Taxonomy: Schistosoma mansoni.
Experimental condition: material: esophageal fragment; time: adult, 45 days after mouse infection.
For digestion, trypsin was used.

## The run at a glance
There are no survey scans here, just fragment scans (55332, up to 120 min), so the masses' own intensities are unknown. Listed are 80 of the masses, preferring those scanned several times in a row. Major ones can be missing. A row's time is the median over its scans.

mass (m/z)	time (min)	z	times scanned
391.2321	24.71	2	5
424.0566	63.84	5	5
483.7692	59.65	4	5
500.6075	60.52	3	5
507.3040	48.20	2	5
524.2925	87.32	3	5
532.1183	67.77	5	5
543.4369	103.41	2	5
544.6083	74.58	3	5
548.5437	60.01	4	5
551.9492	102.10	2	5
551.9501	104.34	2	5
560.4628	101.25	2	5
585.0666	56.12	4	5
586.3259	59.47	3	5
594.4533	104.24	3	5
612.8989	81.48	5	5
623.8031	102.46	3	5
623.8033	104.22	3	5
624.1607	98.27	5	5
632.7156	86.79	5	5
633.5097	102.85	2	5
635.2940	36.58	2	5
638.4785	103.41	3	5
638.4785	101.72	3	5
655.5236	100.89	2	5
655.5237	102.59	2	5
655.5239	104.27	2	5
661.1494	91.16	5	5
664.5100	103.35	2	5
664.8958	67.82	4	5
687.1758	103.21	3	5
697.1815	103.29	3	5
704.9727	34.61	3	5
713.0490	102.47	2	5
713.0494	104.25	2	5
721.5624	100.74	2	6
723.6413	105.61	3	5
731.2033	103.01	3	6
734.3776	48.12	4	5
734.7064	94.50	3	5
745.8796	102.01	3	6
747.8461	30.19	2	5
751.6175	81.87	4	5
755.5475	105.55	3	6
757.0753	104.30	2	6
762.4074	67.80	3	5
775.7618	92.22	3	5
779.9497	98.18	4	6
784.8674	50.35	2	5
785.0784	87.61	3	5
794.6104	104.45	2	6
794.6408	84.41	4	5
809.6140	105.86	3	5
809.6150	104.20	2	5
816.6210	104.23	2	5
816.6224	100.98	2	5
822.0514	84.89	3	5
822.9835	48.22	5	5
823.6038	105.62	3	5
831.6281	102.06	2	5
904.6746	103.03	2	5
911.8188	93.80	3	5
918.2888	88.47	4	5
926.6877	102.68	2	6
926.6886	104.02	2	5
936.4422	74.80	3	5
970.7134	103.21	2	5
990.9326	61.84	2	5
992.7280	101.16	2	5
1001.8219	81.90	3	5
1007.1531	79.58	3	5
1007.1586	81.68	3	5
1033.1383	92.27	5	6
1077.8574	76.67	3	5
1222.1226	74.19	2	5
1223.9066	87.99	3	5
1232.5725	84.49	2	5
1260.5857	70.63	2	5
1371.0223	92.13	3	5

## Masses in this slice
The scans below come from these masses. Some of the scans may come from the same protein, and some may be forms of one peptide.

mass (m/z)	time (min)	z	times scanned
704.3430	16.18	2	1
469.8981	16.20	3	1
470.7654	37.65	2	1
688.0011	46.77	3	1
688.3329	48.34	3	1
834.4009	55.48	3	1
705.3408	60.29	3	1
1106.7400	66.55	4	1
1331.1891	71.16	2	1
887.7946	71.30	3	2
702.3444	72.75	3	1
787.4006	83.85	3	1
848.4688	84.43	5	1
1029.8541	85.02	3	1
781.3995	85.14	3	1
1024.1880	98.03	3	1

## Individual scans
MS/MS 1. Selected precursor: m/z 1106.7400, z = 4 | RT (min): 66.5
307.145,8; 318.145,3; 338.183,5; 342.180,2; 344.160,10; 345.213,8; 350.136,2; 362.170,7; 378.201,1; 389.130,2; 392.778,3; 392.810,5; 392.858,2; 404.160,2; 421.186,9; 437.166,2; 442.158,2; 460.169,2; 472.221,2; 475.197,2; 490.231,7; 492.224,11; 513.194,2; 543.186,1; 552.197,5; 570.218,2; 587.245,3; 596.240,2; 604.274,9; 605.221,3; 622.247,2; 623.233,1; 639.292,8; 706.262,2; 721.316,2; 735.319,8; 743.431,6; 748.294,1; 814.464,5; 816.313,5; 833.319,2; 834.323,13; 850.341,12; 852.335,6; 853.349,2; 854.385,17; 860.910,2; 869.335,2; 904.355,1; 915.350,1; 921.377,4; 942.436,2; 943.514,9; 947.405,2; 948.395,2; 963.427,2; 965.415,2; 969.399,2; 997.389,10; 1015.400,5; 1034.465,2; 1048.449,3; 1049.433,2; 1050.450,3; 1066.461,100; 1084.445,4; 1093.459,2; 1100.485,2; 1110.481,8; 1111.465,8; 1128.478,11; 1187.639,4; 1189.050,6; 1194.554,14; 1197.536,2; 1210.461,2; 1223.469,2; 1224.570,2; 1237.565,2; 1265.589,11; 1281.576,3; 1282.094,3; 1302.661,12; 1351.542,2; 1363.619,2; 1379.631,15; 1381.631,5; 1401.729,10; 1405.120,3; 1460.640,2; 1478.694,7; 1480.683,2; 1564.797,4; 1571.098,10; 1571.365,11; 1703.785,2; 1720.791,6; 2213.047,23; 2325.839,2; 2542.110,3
Candidate: YSADDAQTYLPYTQNMDAYLDTYNQVNAKPDSQFANC(+57.02)K
Confidence: 99%
Could also be: none close
Peak annotations: 307.145: y2 | 342.180: int NQV | 344.160: int PYT-H2O | 350.136: int DAY | 362.170: int PYT | 378.201: int TYL | 389.130: int SADD | 404.160: y3-NH3 | 421.186: y3 | 437.166: b4 | 475.197: y4-NH3 | 490.231: int PYTQ | 492.224: y4 | 552.197: b5 | 604.274: int PYTQN | 605.221: b6-H2O | 623.233: b6 | 639.292: y5 | 834.323: b8-H2O | 852.335: b8 | 854.385: y7 | 860.910: y15^2 | 942.436: y16^2 | 969.399: y8 | 997.389: b9-H2O | 1015.400: b9 | 1048.449: y9-H2O | 1049.433: y9-NH3 | 1066.461: y9 | 1100.485: a10 | 1110.481: b10-H2O | 1111.465: b10-NH3 | 1128.478: b10 | 1194.554: y10 | 1265.589: y11 | 1281.576: y22^2 | 1379.631: y12 | 1478.694: y13 | 1703.785: y15-NH3 | 1720.791: y15 | 2213.047: y19

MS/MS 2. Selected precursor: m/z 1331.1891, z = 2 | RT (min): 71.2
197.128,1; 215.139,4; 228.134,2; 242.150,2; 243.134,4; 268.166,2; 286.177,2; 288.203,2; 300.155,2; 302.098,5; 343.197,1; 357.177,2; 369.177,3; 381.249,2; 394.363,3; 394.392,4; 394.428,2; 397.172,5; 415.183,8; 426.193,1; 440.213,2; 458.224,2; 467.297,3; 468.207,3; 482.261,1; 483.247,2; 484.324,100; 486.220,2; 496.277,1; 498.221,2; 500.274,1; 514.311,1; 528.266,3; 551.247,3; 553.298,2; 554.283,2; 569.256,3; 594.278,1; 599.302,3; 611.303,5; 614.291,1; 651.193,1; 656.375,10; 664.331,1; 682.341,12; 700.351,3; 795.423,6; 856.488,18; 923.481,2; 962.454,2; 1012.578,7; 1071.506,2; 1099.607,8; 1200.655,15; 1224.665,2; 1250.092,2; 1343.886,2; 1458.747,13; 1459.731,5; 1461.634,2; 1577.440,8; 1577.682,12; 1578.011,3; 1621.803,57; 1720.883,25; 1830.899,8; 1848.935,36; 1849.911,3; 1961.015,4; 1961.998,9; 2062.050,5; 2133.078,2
Candidate: LEGDLATIQVYEETSGVTVGDPVLR
Confidence: 99%
Could also be: none close
Peak annotations: 197.128: int PV | 215.139: a2 | 228.134: int QV | 242.150: int IQ | 243.134: b2 | 268.166: int LAT-H2O | 286.177: int LAT | 288.203: y2 | 300.155: b3 | 302.098: int EGD | 343.197: int TIQ | 357.177: int GDLA | 369.177: int VGDP | 397.172: b4-H2O | 415.183: b4 | 467.297: y4-NH3 | 484.324: y4 | 500.274: a5 | 528.266: b5 | 599.302: b6 | 656.375: y6 | 682.341: b7-H2O | 700.351: b7 | 795.423: b8-H2O | 856.488: y8 | 923.481: b9-H2O | 1012.578: y10 | 1099.607: y11 | 1200.655: y12 | 1458.747: y14 | 1621.803: y15 | 1720.883: y16 | 1848.935: y17 | 1961.998: y18

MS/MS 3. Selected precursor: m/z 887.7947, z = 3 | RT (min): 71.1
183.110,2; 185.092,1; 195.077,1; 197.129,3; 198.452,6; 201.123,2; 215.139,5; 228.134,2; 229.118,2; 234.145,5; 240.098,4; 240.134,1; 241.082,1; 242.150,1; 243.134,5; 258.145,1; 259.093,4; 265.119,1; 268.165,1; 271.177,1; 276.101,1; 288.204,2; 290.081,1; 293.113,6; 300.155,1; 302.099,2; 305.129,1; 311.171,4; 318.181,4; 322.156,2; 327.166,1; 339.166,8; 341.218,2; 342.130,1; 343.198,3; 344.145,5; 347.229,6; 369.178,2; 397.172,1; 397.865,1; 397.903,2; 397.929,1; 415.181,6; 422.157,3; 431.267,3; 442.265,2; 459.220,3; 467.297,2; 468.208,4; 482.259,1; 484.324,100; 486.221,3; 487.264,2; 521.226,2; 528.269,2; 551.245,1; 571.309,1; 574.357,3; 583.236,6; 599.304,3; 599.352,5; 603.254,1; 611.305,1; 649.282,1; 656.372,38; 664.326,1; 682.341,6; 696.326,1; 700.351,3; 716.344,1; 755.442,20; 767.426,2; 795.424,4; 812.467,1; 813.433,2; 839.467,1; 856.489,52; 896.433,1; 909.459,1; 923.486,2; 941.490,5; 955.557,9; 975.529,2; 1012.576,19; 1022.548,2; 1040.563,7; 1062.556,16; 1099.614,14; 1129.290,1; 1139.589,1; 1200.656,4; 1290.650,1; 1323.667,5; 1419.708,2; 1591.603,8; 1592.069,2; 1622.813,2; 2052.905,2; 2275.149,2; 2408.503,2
Same neutral mass as scan 2, at another charge and at about the same time. Recurring here: that scan's b7, y2, y4, y6, y8, y10, y11 and y12.
Candidate: LEGDLATIQVYEETSGVTVGDPVLR
Confidence: 99%
Could also be: none close
Peak annotations: 197.129: int PV | 201.123: int VT | 215.139: a2 | 228.134: int QV | 229.118: int DL | 240.134: int GVT-H2O | 241.082: int EE-H2O | 242.150: int IQ | 243.134: b2 | 258.145: int GVT | 259.093: int EE | 265.119: int YE-CO | 271.177: y2-NH3 | 288.204: y2 | 293.113: int YE | 300.155: b3 | 302.099: int EGD | 341.218: int IQV | 343.198: int TIQ | 369.178: int VGDP | 397.172: b4-H2O | 415.181: b4 | 422.157: int YEE | 442.265: int TIQV | 467.297: y4-NH3 | 484.324: y4 | 521.226: int VYEE | 528.269: b5 | 571.309: a6 | 599.304: b6 | 599.352: y5 | 656.372: y6 | 682.341: b7-H2O | 700.351: b7 | 755.442: y7 | 795.424: b8-H2O | 813.433: b8 | 839.467: y8-NH3 | 856.489: y8 | 923.486: b9-H2O | 941.490: b9 | 955.557: y9 | 1012.576: y10 | 1022.548: b10-H2O | 1040.563: b10 | 1099.614: y11 | 1200.656: y12

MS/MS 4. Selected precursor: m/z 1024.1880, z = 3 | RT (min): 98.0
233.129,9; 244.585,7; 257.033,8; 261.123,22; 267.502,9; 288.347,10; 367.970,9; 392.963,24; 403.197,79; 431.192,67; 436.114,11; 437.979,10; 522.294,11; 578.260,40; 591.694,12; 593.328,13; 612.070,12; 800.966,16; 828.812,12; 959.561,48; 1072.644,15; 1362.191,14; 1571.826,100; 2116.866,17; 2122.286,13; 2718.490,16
Candidate: (-17.03)-QYGVFSSAYYPYLGQAGYLGPIVAVEFK
Confidence: 60%
Could also be: none close
Peak annotations: 403.197: a4 | 431.192: b4 | 522.294: y4 | 578.260: b5 | 593.328: y5 | 959.561: y9 | 1072.644: y10

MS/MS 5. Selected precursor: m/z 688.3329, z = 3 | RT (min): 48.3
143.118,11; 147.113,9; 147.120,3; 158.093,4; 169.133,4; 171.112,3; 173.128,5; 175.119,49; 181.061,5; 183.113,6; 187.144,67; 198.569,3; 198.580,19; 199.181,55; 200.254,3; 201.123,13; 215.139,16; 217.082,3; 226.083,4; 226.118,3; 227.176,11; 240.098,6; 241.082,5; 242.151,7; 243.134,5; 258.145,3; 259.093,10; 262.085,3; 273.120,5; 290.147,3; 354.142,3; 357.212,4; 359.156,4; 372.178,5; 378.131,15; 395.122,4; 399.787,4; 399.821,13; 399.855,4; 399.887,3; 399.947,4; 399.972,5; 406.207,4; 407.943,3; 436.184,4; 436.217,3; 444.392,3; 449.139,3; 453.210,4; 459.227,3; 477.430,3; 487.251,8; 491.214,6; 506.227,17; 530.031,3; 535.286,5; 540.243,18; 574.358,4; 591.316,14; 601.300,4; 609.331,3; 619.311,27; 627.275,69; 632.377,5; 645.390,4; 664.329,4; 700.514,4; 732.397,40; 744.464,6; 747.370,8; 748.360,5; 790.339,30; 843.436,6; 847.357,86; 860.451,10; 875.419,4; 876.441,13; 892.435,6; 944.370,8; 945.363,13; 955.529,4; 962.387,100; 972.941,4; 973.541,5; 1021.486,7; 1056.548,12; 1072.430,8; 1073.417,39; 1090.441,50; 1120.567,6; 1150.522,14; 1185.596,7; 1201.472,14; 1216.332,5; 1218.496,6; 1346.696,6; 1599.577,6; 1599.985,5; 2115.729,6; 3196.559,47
Candidate: IIKDDFLQQN(+0.98)GYSSYDR
Confidence: 99%
Could also be: none close
Peak annotations: 158.093: y1-NH3 | 169.133: b3-H2O^2 | 175.119: y1 | 199.181: a2 | 227.176: b2 | 242.151: int LQ | 273.120: y2-NH3 | 290.147: y2 | 357.212: int IKD | 359.156: int KDD | 378.131: int DDF | 436.184: y3-NH3 | 453.210: y3 | 491.214: int DDFL | 506.227: int KDDF | 540.243: y4 | 627.275: y5 | 732.397: b6 | 790.339: y6 | 847.357: y7 | 944.370: y8-H2O | 945.363: y8-NH3 | 955.529: b8-H2O | 962.387: y8 | 973.541: b8 | 1072.430: y9-H2O | 1073.417: y9-NH3 | 1090.441: y9 | 1201.472: y10-NH3 | 1218.496: y10

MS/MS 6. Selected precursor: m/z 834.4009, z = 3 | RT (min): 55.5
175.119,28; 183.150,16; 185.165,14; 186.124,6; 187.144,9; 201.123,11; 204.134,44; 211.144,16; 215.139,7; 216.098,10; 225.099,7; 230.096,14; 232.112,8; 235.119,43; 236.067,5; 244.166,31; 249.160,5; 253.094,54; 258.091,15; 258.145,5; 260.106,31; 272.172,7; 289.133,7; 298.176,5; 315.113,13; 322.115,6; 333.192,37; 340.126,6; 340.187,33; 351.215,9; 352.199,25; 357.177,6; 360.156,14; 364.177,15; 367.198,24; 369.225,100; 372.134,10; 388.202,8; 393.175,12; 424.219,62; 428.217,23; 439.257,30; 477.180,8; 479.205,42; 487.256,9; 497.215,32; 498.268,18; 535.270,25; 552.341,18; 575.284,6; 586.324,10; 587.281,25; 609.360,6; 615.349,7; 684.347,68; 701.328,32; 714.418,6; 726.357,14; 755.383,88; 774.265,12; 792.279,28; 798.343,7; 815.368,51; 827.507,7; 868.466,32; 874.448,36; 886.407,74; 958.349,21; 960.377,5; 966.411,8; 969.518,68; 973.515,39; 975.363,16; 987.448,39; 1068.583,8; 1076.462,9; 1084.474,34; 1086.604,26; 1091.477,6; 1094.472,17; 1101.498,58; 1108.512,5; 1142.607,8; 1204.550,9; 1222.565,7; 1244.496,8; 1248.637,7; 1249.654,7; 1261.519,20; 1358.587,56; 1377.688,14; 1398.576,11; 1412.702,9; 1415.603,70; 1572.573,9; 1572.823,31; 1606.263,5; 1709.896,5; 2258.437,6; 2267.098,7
Candidate: VC(+57.02)KFPLEVLGPC(+57.02)NTANNYGYGK
Confidence: 99%
Could also be: none close
Peak annotations: 186.124: y2-H2O | 204.134: y2 | 232.112: a2 | 260.106: b2 | 315.113: int GPC(+57.02) | 340.187: int PLE | 367.198: y3 | 372.134: int PC(+57.02)N | 388.202: b3 | 424.219: y4 | 439.257: int PLEV | 487.256: int FPLE | 535.270: b4 | 552.341: int PLEVL | 587.281: y5 | 609.360: int PLEVLG | 701.328: y6 | 798.343: y7-NH3 | 815.368: y7 | 874.448: b7 | 886.407: y8 | 973.515: b8 | 987.448: y9 | 1068.583: b9-H2O | 1084.474: y10-NH3 | 1086.604: b9 | 1101.498: y10 | 1244.496: y11-NH3 | 1261.519: y11 | 1358.587: y12 | 1398.576: y13-NH3 | 1415.603: y13
Likely also present: HPFDPPSGMQKPTVEDTSDDSVTLAWEPPR, charge 4, m/z 834.90; its peaks: 175.119: y1 | 235.119: b2 | 272.172: y2 | 369.225: y3 | 497.215: b4 | 498.268: y4 | 684.347: y5 | 755.383: y6 | 868.466: y7 | 966.411: b9 | 969.518: y8 | 1094.472: b10 | 1222.565: b11

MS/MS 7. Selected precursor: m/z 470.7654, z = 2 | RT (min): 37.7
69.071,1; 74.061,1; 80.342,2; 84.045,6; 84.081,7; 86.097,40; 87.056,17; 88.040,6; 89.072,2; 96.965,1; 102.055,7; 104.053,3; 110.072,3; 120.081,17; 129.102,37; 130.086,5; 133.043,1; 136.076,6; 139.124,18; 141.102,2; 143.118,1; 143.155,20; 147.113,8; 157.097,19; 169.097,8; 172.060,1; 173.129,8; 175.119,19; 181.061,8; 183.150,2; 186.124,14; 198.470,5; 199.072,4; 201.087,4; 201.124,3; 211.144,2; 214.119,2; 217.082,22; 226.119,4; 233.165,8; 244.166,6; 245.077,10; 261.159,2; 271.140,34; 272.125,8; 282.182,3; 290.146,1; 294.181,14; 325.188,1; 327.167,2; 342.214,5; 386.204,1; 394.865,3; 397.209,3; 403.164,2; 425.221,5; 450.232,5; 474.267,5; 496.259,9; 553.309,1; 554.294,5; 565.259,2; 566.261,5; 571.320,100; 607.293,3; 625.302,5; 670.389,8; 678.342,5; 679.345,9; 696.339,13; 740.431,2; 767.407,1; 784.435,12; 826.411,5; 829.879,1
Candidate: GVNVPALDR
Confidence: 99%
Could also be: none close
Peak annotations: 86.097: immonium L/I | 87.056: immonium N | 88.040: immonium D | 129.102: a2 | 141.102: int PA-CO | 157.097: b2 | 169.097: int PA | 175.119: y1 | 186.124: int VN-CO | 214.119: int VN | 271.140: b3 | 282.182: int PAL | 290.146: y2 | 386.204: y3-NH3 | 397.209: int PALD | 450.232: b5-NH3 | 474.267: y4 | 553.309: y5-H2O | 554.294: y5-NH3 | 571.320: y5 | 670.389: y6 | 767.407: y7-NH3 | 784.435: y7
Likely also present: DEAEAMFK, charge 2, m/z 470.71; its peaks: 147.113: y1 | 245.077: b2 | 294.181: y2 | 425.221: y3 | 496.259: y4 | 625.302: y5 | 696.339: y6

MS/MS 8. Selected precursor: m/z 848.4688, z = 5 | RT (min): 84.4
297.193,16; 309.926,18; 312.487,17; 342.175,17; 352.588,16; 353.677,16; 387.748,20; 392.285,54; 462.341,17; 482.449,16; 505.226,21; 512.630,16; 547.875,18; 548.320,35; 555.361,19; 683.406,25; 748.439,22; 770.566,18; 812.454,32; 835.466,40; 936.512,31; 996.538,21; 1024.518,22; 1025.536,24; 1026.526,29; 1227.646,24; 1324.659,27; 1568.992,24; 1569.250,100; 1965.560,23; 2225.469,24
Candidate: TGKPLSVELGPGIVNNIFDGIQRPLKGIC(+57.02)DLTSSIYIPR
Confidence: 60%
Could also be: none close
Peak annotations: 342.175: int NNI | 548.320: y4 | 683.406: b7 | 748.439: y6 | 812.454: b8 | 835.466: y7 | 936.512: y8 | 996.538: b20-NH3^2 | 1324.659: y11

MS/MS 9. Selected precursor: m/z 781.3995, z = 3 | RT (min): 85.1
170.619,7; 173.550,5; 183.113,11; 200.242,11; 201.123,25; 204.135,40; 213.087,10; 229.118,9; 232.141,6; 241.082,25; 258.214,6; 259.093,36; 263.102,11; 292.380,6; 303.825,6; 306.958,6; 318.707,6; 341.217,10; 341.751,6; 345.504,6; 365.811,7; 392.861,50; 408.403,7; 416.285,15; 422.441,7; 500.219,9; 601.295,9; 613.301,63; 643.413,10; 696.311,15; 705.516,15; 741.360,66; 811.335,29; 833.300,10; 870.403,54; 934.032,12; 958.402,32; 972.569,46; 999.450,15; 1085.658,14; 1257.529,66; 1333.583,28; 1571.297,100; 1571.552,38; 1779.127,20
Candidate: M(+15.99)QE(-18.01)ILQEEEELSEIVQLVGK
Confidence: 85%
Could also be: none close
Peak annotations: 183.113: int LS-H2O | 201.123: int LS | 204.135: y2 | 241.082: int EE-H2O | 259.093: int EE | 341.217: int IVQ | 416.285: y4 | 500.219: b4 | 613.301: b5 | 643.413: y6 | 741.360: b6 | 870.403: b7 | 972.569: y9 | 999.450: b8 | 1085.658: y10 | 1257.529: b10

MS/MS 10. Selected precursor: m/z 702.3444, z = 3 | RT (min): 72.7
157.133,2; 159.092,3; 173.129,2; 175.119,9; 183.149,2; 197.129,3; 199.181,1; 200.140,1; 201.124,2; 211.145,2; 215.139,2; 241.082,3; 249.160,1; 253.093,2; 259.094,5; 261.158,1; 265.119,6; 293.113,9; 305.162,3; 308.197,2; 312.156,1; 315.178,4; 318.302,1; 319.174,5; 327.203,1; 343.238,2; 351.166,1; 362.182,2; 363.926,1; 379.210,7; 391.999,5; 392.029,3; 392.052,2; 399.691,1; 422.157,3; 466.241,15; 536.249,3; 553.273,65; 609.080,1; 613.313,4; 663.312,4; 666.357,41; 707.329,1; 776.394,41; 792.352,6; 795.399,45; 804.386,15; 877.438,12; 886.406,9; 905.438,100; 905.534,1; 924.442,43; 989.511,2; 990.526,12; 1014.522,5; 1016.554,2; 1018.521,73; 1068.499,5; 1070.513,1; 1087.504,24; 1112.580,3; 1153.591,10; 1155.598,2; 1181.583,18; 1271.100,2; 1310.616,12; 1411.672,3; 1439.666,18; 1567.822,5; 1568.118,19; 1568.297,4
Candidate: ILRDYDELYEEISSGFR
Confidence: 99%
Could also be: none close
Peak annotations: 173.129: int IS-CO | 175.119: y1 | 199.181: a2 | 201.124: int IS | 241.082: int EE-H2O | 259.094: int EE | 265.119: int YE-CO | 293.113: int YE | 305.162: y2-NH3 | 362.182: y3-NH3 | 379.210: y3 | 422.157: int YEE | 466.241: y4 | 536.249: y5-NH3 | 553.273: y5 | 666.357: y6 | 776.394: b6 | 795.399: y7 | 877.438: a7 | 905.438: b7 | 924.442: y8 | 990.526: a8 | 1018.521: b8 | 1087.504: y9 | 1153.591: a9 | 1181.583: b9 | 1310.616: b10 | 1411.672: a11 | 1439.666: b11

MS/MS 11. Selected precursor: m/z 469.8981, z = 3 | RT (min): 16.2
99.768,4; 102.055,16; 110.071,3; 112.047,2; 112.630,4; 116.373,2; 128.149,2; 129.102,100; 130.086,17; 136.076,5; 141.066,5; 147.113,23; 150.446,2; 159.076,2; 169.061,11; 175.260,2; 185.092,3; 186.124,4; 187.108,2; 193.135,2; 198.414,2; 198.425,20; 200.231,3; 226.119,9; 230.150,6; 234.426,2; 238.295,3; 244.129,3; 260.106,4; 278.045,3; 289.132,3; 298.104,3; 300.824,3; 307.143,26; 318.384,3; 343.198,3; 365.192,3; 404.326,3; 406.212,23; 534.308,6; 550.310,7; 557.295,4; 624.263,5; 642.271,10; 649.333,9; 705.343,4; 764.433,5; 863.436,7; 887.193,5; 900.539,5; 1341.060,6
Candidate: EGETKDVDKVC(+57.02)K
Confidence: 99%
Could also be: none close
Peak annotations: 102.055: a1 | 129.102: y1-H2O | 130.086: y1-NH3 | 147.113: y1 | 159.076: a2 | 169.061: b2-H2O | 289.132: y2-H2O | 298.104: b3-H2O | 307.143: y2 | 343.198: int KDV | 406.212: y3 | 534.308: y4 | 642.271: b6-H2O | 649.333: y5 | 863.436: y7

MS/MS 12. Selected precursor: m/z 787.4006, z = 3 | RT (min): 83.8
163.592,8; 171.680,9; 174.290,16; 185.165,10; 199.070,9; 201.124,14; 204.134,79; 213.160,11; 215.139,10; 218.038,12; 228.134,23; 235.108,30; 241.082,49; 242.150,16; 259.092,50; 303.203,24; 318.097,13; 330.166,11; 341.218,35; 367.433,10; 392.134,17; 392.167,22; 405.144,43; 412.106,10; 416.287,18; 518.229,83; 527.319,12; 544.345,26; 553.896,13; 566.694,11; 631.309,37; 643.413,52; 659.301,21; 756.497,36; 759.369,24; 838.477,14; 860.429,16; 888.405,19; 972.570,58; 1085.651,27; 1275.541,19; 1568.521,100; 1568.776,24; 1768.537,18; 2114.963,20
Against scan 9, this peptide measures about 18.00 Da heavier. Recurring here: scan 9's y2, y4, y6, y9 and y10. Shifted by that mass: scan 9's b4 to 518.229, b5 to 631.309, b6 to 759.369, b7 to 888.405, b10 to 1275.541.
Candidate: M(+15.99)QEILQEEEELSEIVQLVGK
Confidence: 99%
Could also be: none close
Peak annotations: 185.165: int IV-CO | 201.124: int LS | 204.134: y2 | 213.160: int IV | 228.134: int VQ | 241.082: int EE-H2O | 242.150: int LQ | 259.092: int EE | 303.203: y3 | 330.166: int ELS | 341.218: int IVQ | 405.144: b3 | 416.287: y4 | 518.229: b4 | 527.319: y5-NH3 | 544.345: y5 | 631.309: b5 | 643.413: y6 | 756.497: y7 | 759.369: b6 | 888.405: b7 | 972.570: y9 | 1085.651: y10 | 1275.541: b10

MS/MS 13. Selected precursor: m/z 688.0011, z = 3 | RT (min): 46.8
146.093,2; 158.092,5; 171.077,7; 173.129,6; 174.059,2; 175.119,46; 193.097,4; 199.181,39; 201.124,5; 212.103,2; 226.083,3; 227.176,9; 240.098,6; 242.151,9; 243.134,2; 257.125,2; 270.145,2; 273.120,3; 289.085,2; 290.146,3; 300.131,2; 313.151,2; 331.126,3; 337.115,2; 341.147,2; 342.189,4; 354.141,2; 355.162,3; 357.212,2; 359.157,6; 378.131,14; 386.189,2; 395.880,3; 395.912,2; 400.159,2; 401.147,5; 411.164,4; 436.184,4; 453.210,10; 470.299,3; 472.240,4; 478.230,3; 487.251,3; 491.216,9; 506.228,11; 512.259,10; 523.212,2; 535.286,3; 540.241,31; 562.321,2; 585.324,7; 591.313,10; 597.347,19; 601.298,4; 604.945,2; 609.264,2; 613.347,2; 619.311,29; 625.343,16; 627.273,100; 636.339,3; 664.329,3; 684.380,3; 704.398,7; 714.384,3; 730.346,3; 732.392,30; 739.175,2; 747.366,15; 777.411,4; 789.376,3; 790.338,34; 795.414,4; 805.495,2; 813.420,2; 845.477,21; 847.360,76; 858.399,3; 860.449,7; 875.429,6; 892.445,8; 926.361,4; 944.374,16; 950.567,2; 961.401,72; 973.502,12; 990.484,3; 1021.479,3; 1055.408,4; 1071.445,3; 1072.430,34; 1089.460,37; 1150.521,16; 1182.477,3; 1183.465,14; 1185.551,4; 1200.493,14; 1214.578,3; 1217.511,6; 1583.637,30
Against scan 5, the neutral mass is about 1.00 Da lighter. Shared peaks include scan 5's b6, y1, y2, y3, y4, y5, y6 and y7. Shifted by that mass: that scan's y8 to 961.401, y9 to 1089.460, y10 to 1217.511.
Candidate: IIKDDFLQQNGYSSYDR
Confidence: 99%
Could also be: none close
Peak annotations: 158.092: y1-NH3 | 175.119: y1 | 199.181: a2 | 227.176: b2 | 242.151: int LQ | 257.125: int QQ | 273.120: y2-NH3 | 290.146: y2 | 300.131: int QNG | 357.212: int IKD | 359.157: int KDD | 378.131: int DDF | 436.184: y3-NH3 | 453.210: y3 | 470.299: b4 | 472.240: int IKDD | 491.216: int DDFL | 506.228: int KDDF | 523.212: y4-NH3 | 540.241: y4 | 585.324: b5 | 609.264: y10^2 | 627.273: y5 | 704.398: a6 | 714.384: b6-H2O | 732.392: b6 | 790.338: y6 | 845.477: b7 | 847.360: y7 | 944.374: y8-NH3 | 961.401: y8 | 1071.445: y9-H2O | 1072.430: y9-NH3 | 1089.460: y9 | 1200.493: y10-NH3 | 1217.511: y10

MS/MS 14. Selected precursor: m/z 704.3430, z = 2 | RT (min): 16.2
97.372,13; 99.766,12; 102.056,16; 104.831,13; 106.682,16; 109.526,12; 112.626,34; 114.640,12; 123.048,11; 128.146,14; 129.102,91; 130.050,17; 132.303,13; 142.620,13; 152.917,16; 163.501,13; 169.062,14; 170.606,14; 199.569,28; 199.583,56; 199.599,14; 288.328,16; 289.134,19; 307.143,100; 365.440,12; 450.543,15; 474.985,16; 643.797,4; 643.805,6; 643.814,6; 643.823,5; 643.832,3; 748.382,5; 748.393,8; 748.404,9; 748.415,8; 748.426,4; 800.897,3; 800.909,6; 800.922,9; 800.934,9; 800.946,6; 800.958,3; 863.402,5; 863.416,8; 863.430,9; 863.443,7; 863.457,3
Candidate: EGETKDVDKVC(+57.02)K
Confidence: 90%
Could also be: none close
Peak annotations: 102.056: a1 | 129.102: y1-H2O | 169.062: b2-H2O | 289.134: y2-H2O | 307.143: y2 | 748.404: y6 | 863.430: y7

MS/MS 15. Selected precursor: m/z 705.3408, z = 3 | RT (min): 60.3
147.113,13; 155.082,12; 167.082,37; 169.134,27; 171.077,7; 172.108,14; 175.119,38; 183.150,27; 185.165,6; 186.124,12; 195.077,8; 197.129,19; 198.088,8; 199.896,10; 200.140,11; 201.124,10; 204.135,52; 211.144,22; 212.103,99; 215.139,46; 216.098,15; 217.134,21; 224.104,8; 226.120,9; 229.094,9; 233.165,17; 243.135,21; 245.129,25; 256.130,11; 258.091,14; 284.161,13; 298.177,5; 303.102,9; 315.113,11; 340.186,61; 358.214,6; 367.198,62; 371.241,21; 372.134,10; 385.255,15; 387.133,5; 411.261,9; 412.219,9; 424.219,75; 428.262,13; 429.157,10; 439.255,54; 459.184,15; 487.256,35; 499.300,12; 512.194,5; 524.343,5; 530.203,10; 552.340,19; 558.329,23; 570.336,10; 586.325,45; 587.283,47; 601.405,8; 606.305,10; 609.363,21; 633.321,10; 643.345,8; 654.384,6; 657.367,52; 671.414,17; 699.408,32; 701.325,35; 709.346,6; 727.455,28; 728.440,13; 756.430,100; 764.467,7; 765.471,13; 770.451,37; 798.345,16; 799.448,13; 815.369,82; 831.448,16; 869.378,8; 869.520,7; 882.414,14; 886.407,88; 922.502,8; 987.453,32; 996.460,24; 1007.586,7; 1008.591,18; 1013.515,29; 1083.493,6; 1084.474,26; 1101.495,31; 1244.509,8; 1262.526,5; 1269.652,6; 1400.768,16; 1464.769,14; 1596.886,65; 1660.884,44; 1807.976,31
Compared with scan 6, this peptide measures about 387.18 Da lighter. Recurring here: scan 6's y3, y4, y5, y6, y7, y8, y9 and y10. Moved by the same mass: that scan's b7 to 487.256 (b4 here), b8 to 586.325 (b5 here), b9 to 699.408 (b6 here).
Candidate: FPLEVLGPC(+57.02)NTANNYGYGK
Confidence: 99%
Could also be: none close
Peak annotations: 147.113: y1 | 186.124: y2-H2O | 204.135: y2 | 217.134: a2 | 245.129: b2 | 315.113: int GPC(+57.02) | 340.186: int PLE | 358.214: b3 | 367.198: y3 | 372.134: int PC(+57.02)N | 424.219: y4 | 429.157: int GPC(+57.02)N | 439.255: int PLEV | 487.256: b4 | 552.340: int PLEVL | 558.329: a5 | 586.325: b5 | 587.283: y5 | 609.363: int PLEVLG | 671.414: a6 | 699.408: b6 | 701.325: y6 | 728.440: a7 | 756.430: b7 | 798.345: y7-NH3 | 815.369: y7 | 869.378: y8-NH3 | 886.407: y8 | 987.453: y9 | 1013.515: b9 | 1083.493: y10-H2O | 1084.474: y10-NH3 | 1101.495: y10 | 1244.509: y11-NH3

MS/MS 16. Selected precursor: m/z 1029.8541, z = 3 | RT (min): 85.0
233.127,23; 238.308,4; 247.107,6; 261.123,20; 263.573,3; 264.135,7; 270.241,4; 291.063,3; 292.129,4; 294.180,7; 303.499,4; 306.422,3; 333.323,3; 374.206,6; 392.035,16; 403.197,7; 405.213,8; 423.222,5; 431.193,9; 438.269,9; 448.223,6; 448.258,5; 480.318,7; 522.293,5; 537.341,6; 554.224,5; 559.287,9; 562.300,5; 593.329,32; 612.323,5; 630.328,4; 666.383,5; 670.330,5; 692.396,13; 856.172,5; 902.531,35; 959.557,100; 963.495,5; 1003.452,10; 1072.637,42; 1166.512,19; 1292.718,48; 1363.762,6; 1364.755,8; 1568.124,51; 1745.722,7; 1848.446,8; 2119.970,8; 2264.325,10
Candidate: QYGVFSSAYYPYLGQAGYLGPIVAVEFK
Confidence: 99%
Could also be: none close
Peak annotations: 233.127: int YP-CO | 261.123: int YP | 264.135: a2 | 292.129: b2 | 294.180: y2 | 374.206: int PYL | 405.213: y3-H2O | 423.222: y3 | 431.193: b4-NH3 | 448.223: b4 | 480.318: int PIVAV | 522.293: y4 | 559.287: int PYLGQ | 593.329: y5 | 630.328: int PYLGQA | 692.396: y6 | 902.531: y8 | 959.557: y9 | 1003.452: b9 | 1072.637: y10 | 1166.512: b10 | 1292.718: y12 | 1363.762: y13 | 1364.755: y13 13C

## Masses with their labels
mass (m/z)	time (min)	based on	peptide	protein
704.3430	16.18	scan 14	EGETKDVDKVC(+57.02)K	Sodium/potassium ATPase1 beta subunit (C4PY08)
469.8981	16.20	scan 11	EGETKDVDKVC(+57.02)K	Sodium/potassium ATPase1 beta subunit (C4PY08)
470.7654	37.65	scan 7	GVNVPALDR	H(+)-transporting two-sector ATPase (A0A3Q0KP48)
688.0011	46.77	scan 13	IIKDDFLQQNGYSSYDR	H(+)-transporting two-sector ATPase (A0A3Q0KP48)
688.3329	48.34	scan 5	IIKDDFLQQN(+0.98)GYSSYDR	H(+)-transporting two-sector ATPase (A0A3Q0KP48)
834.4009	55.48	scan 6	VC(+57.02)KFPLEVLGPC(+57.02)NTANNYGYGK	Sodium/potassium ATPase1 beta subunit (C4PY08)
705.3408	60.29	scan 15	FPLEVLGPC(+57.02)NTANNYGYGK	Sodium/potassium ATPase1 beta subunit (C4PY08)
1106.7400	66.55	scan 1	YSADDAQTYLPYTQNMDAYLDTYNQVNAKPDSQFANC(+57.02)K	Sodium/potassium ATPase1 beta subunit (C4PY08)
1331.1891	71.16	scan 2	LEGDLATIQVYEETSGVTVGDPVLR	H(+)-transporting two-sector ATPase (A0A3Q0KP48)
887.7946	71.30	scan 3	LEGDLATIQVYEETSGVTVGDPVLR	H(+)-transporting two-sector ATPase (A0A3Q0KP48)
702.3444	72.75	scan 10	ILRDYDELYEEISSGFR	H(+)-transporting two-sector ATPase (A0A3Q0KP48)
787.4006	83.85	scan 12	M(+15.99)QEILQEEEELSEIVQLVGK	H(+)-transporting two-sector ATPase (A0A3Q0KP48)
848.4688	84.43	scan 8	TGKPLSVELGPGIVNNIFDGIQRPLKGIC(+57.02)DLTSSIYIPR (uncertain)	H(+)-transporting two-sector ATPase (A0A3Q0KP48), if the peptide is right
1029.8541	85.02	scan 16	QYGVFSSAYYPYLGQAGYLGPIVAVEFK	Sodium/potassium ATPase1 beta subunit (C4PY08)
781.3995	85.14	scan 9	M(+15.99)QE(-18.01)ILQEEEELSEIVQLVGK	H(+)-transporting two-sector ATPase (A0A3Q0KP48)
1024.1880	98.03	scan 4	(-17.03)-QYGVFSSAYYPYLGQAGYLGPIVAVEFK (uncertain)	Sodium/potassium ATPase1 beta subunit (C4PY08), if the peptide is right

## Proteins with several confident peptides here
- Scans 1, 6, 11, 14, 15 and 16: 5 peptides of Sodium/potassium ATPase1 beta subunit (C4PY08). These scans cover residues 106-143, 146-176 and 234-261 of its 293 residues. Scan 4 may belong here too.
- Scans 2, 3, 5, 7, 9, 10, 12 and 13: 5 peptides of H(+)-transporting two-sector ATPase (A0A3Q0KP48). These scans cover residues 58-82, 122-130, 481-500, 516-532 and 599-615 of its 620 residues. Scan 8 may belong here too.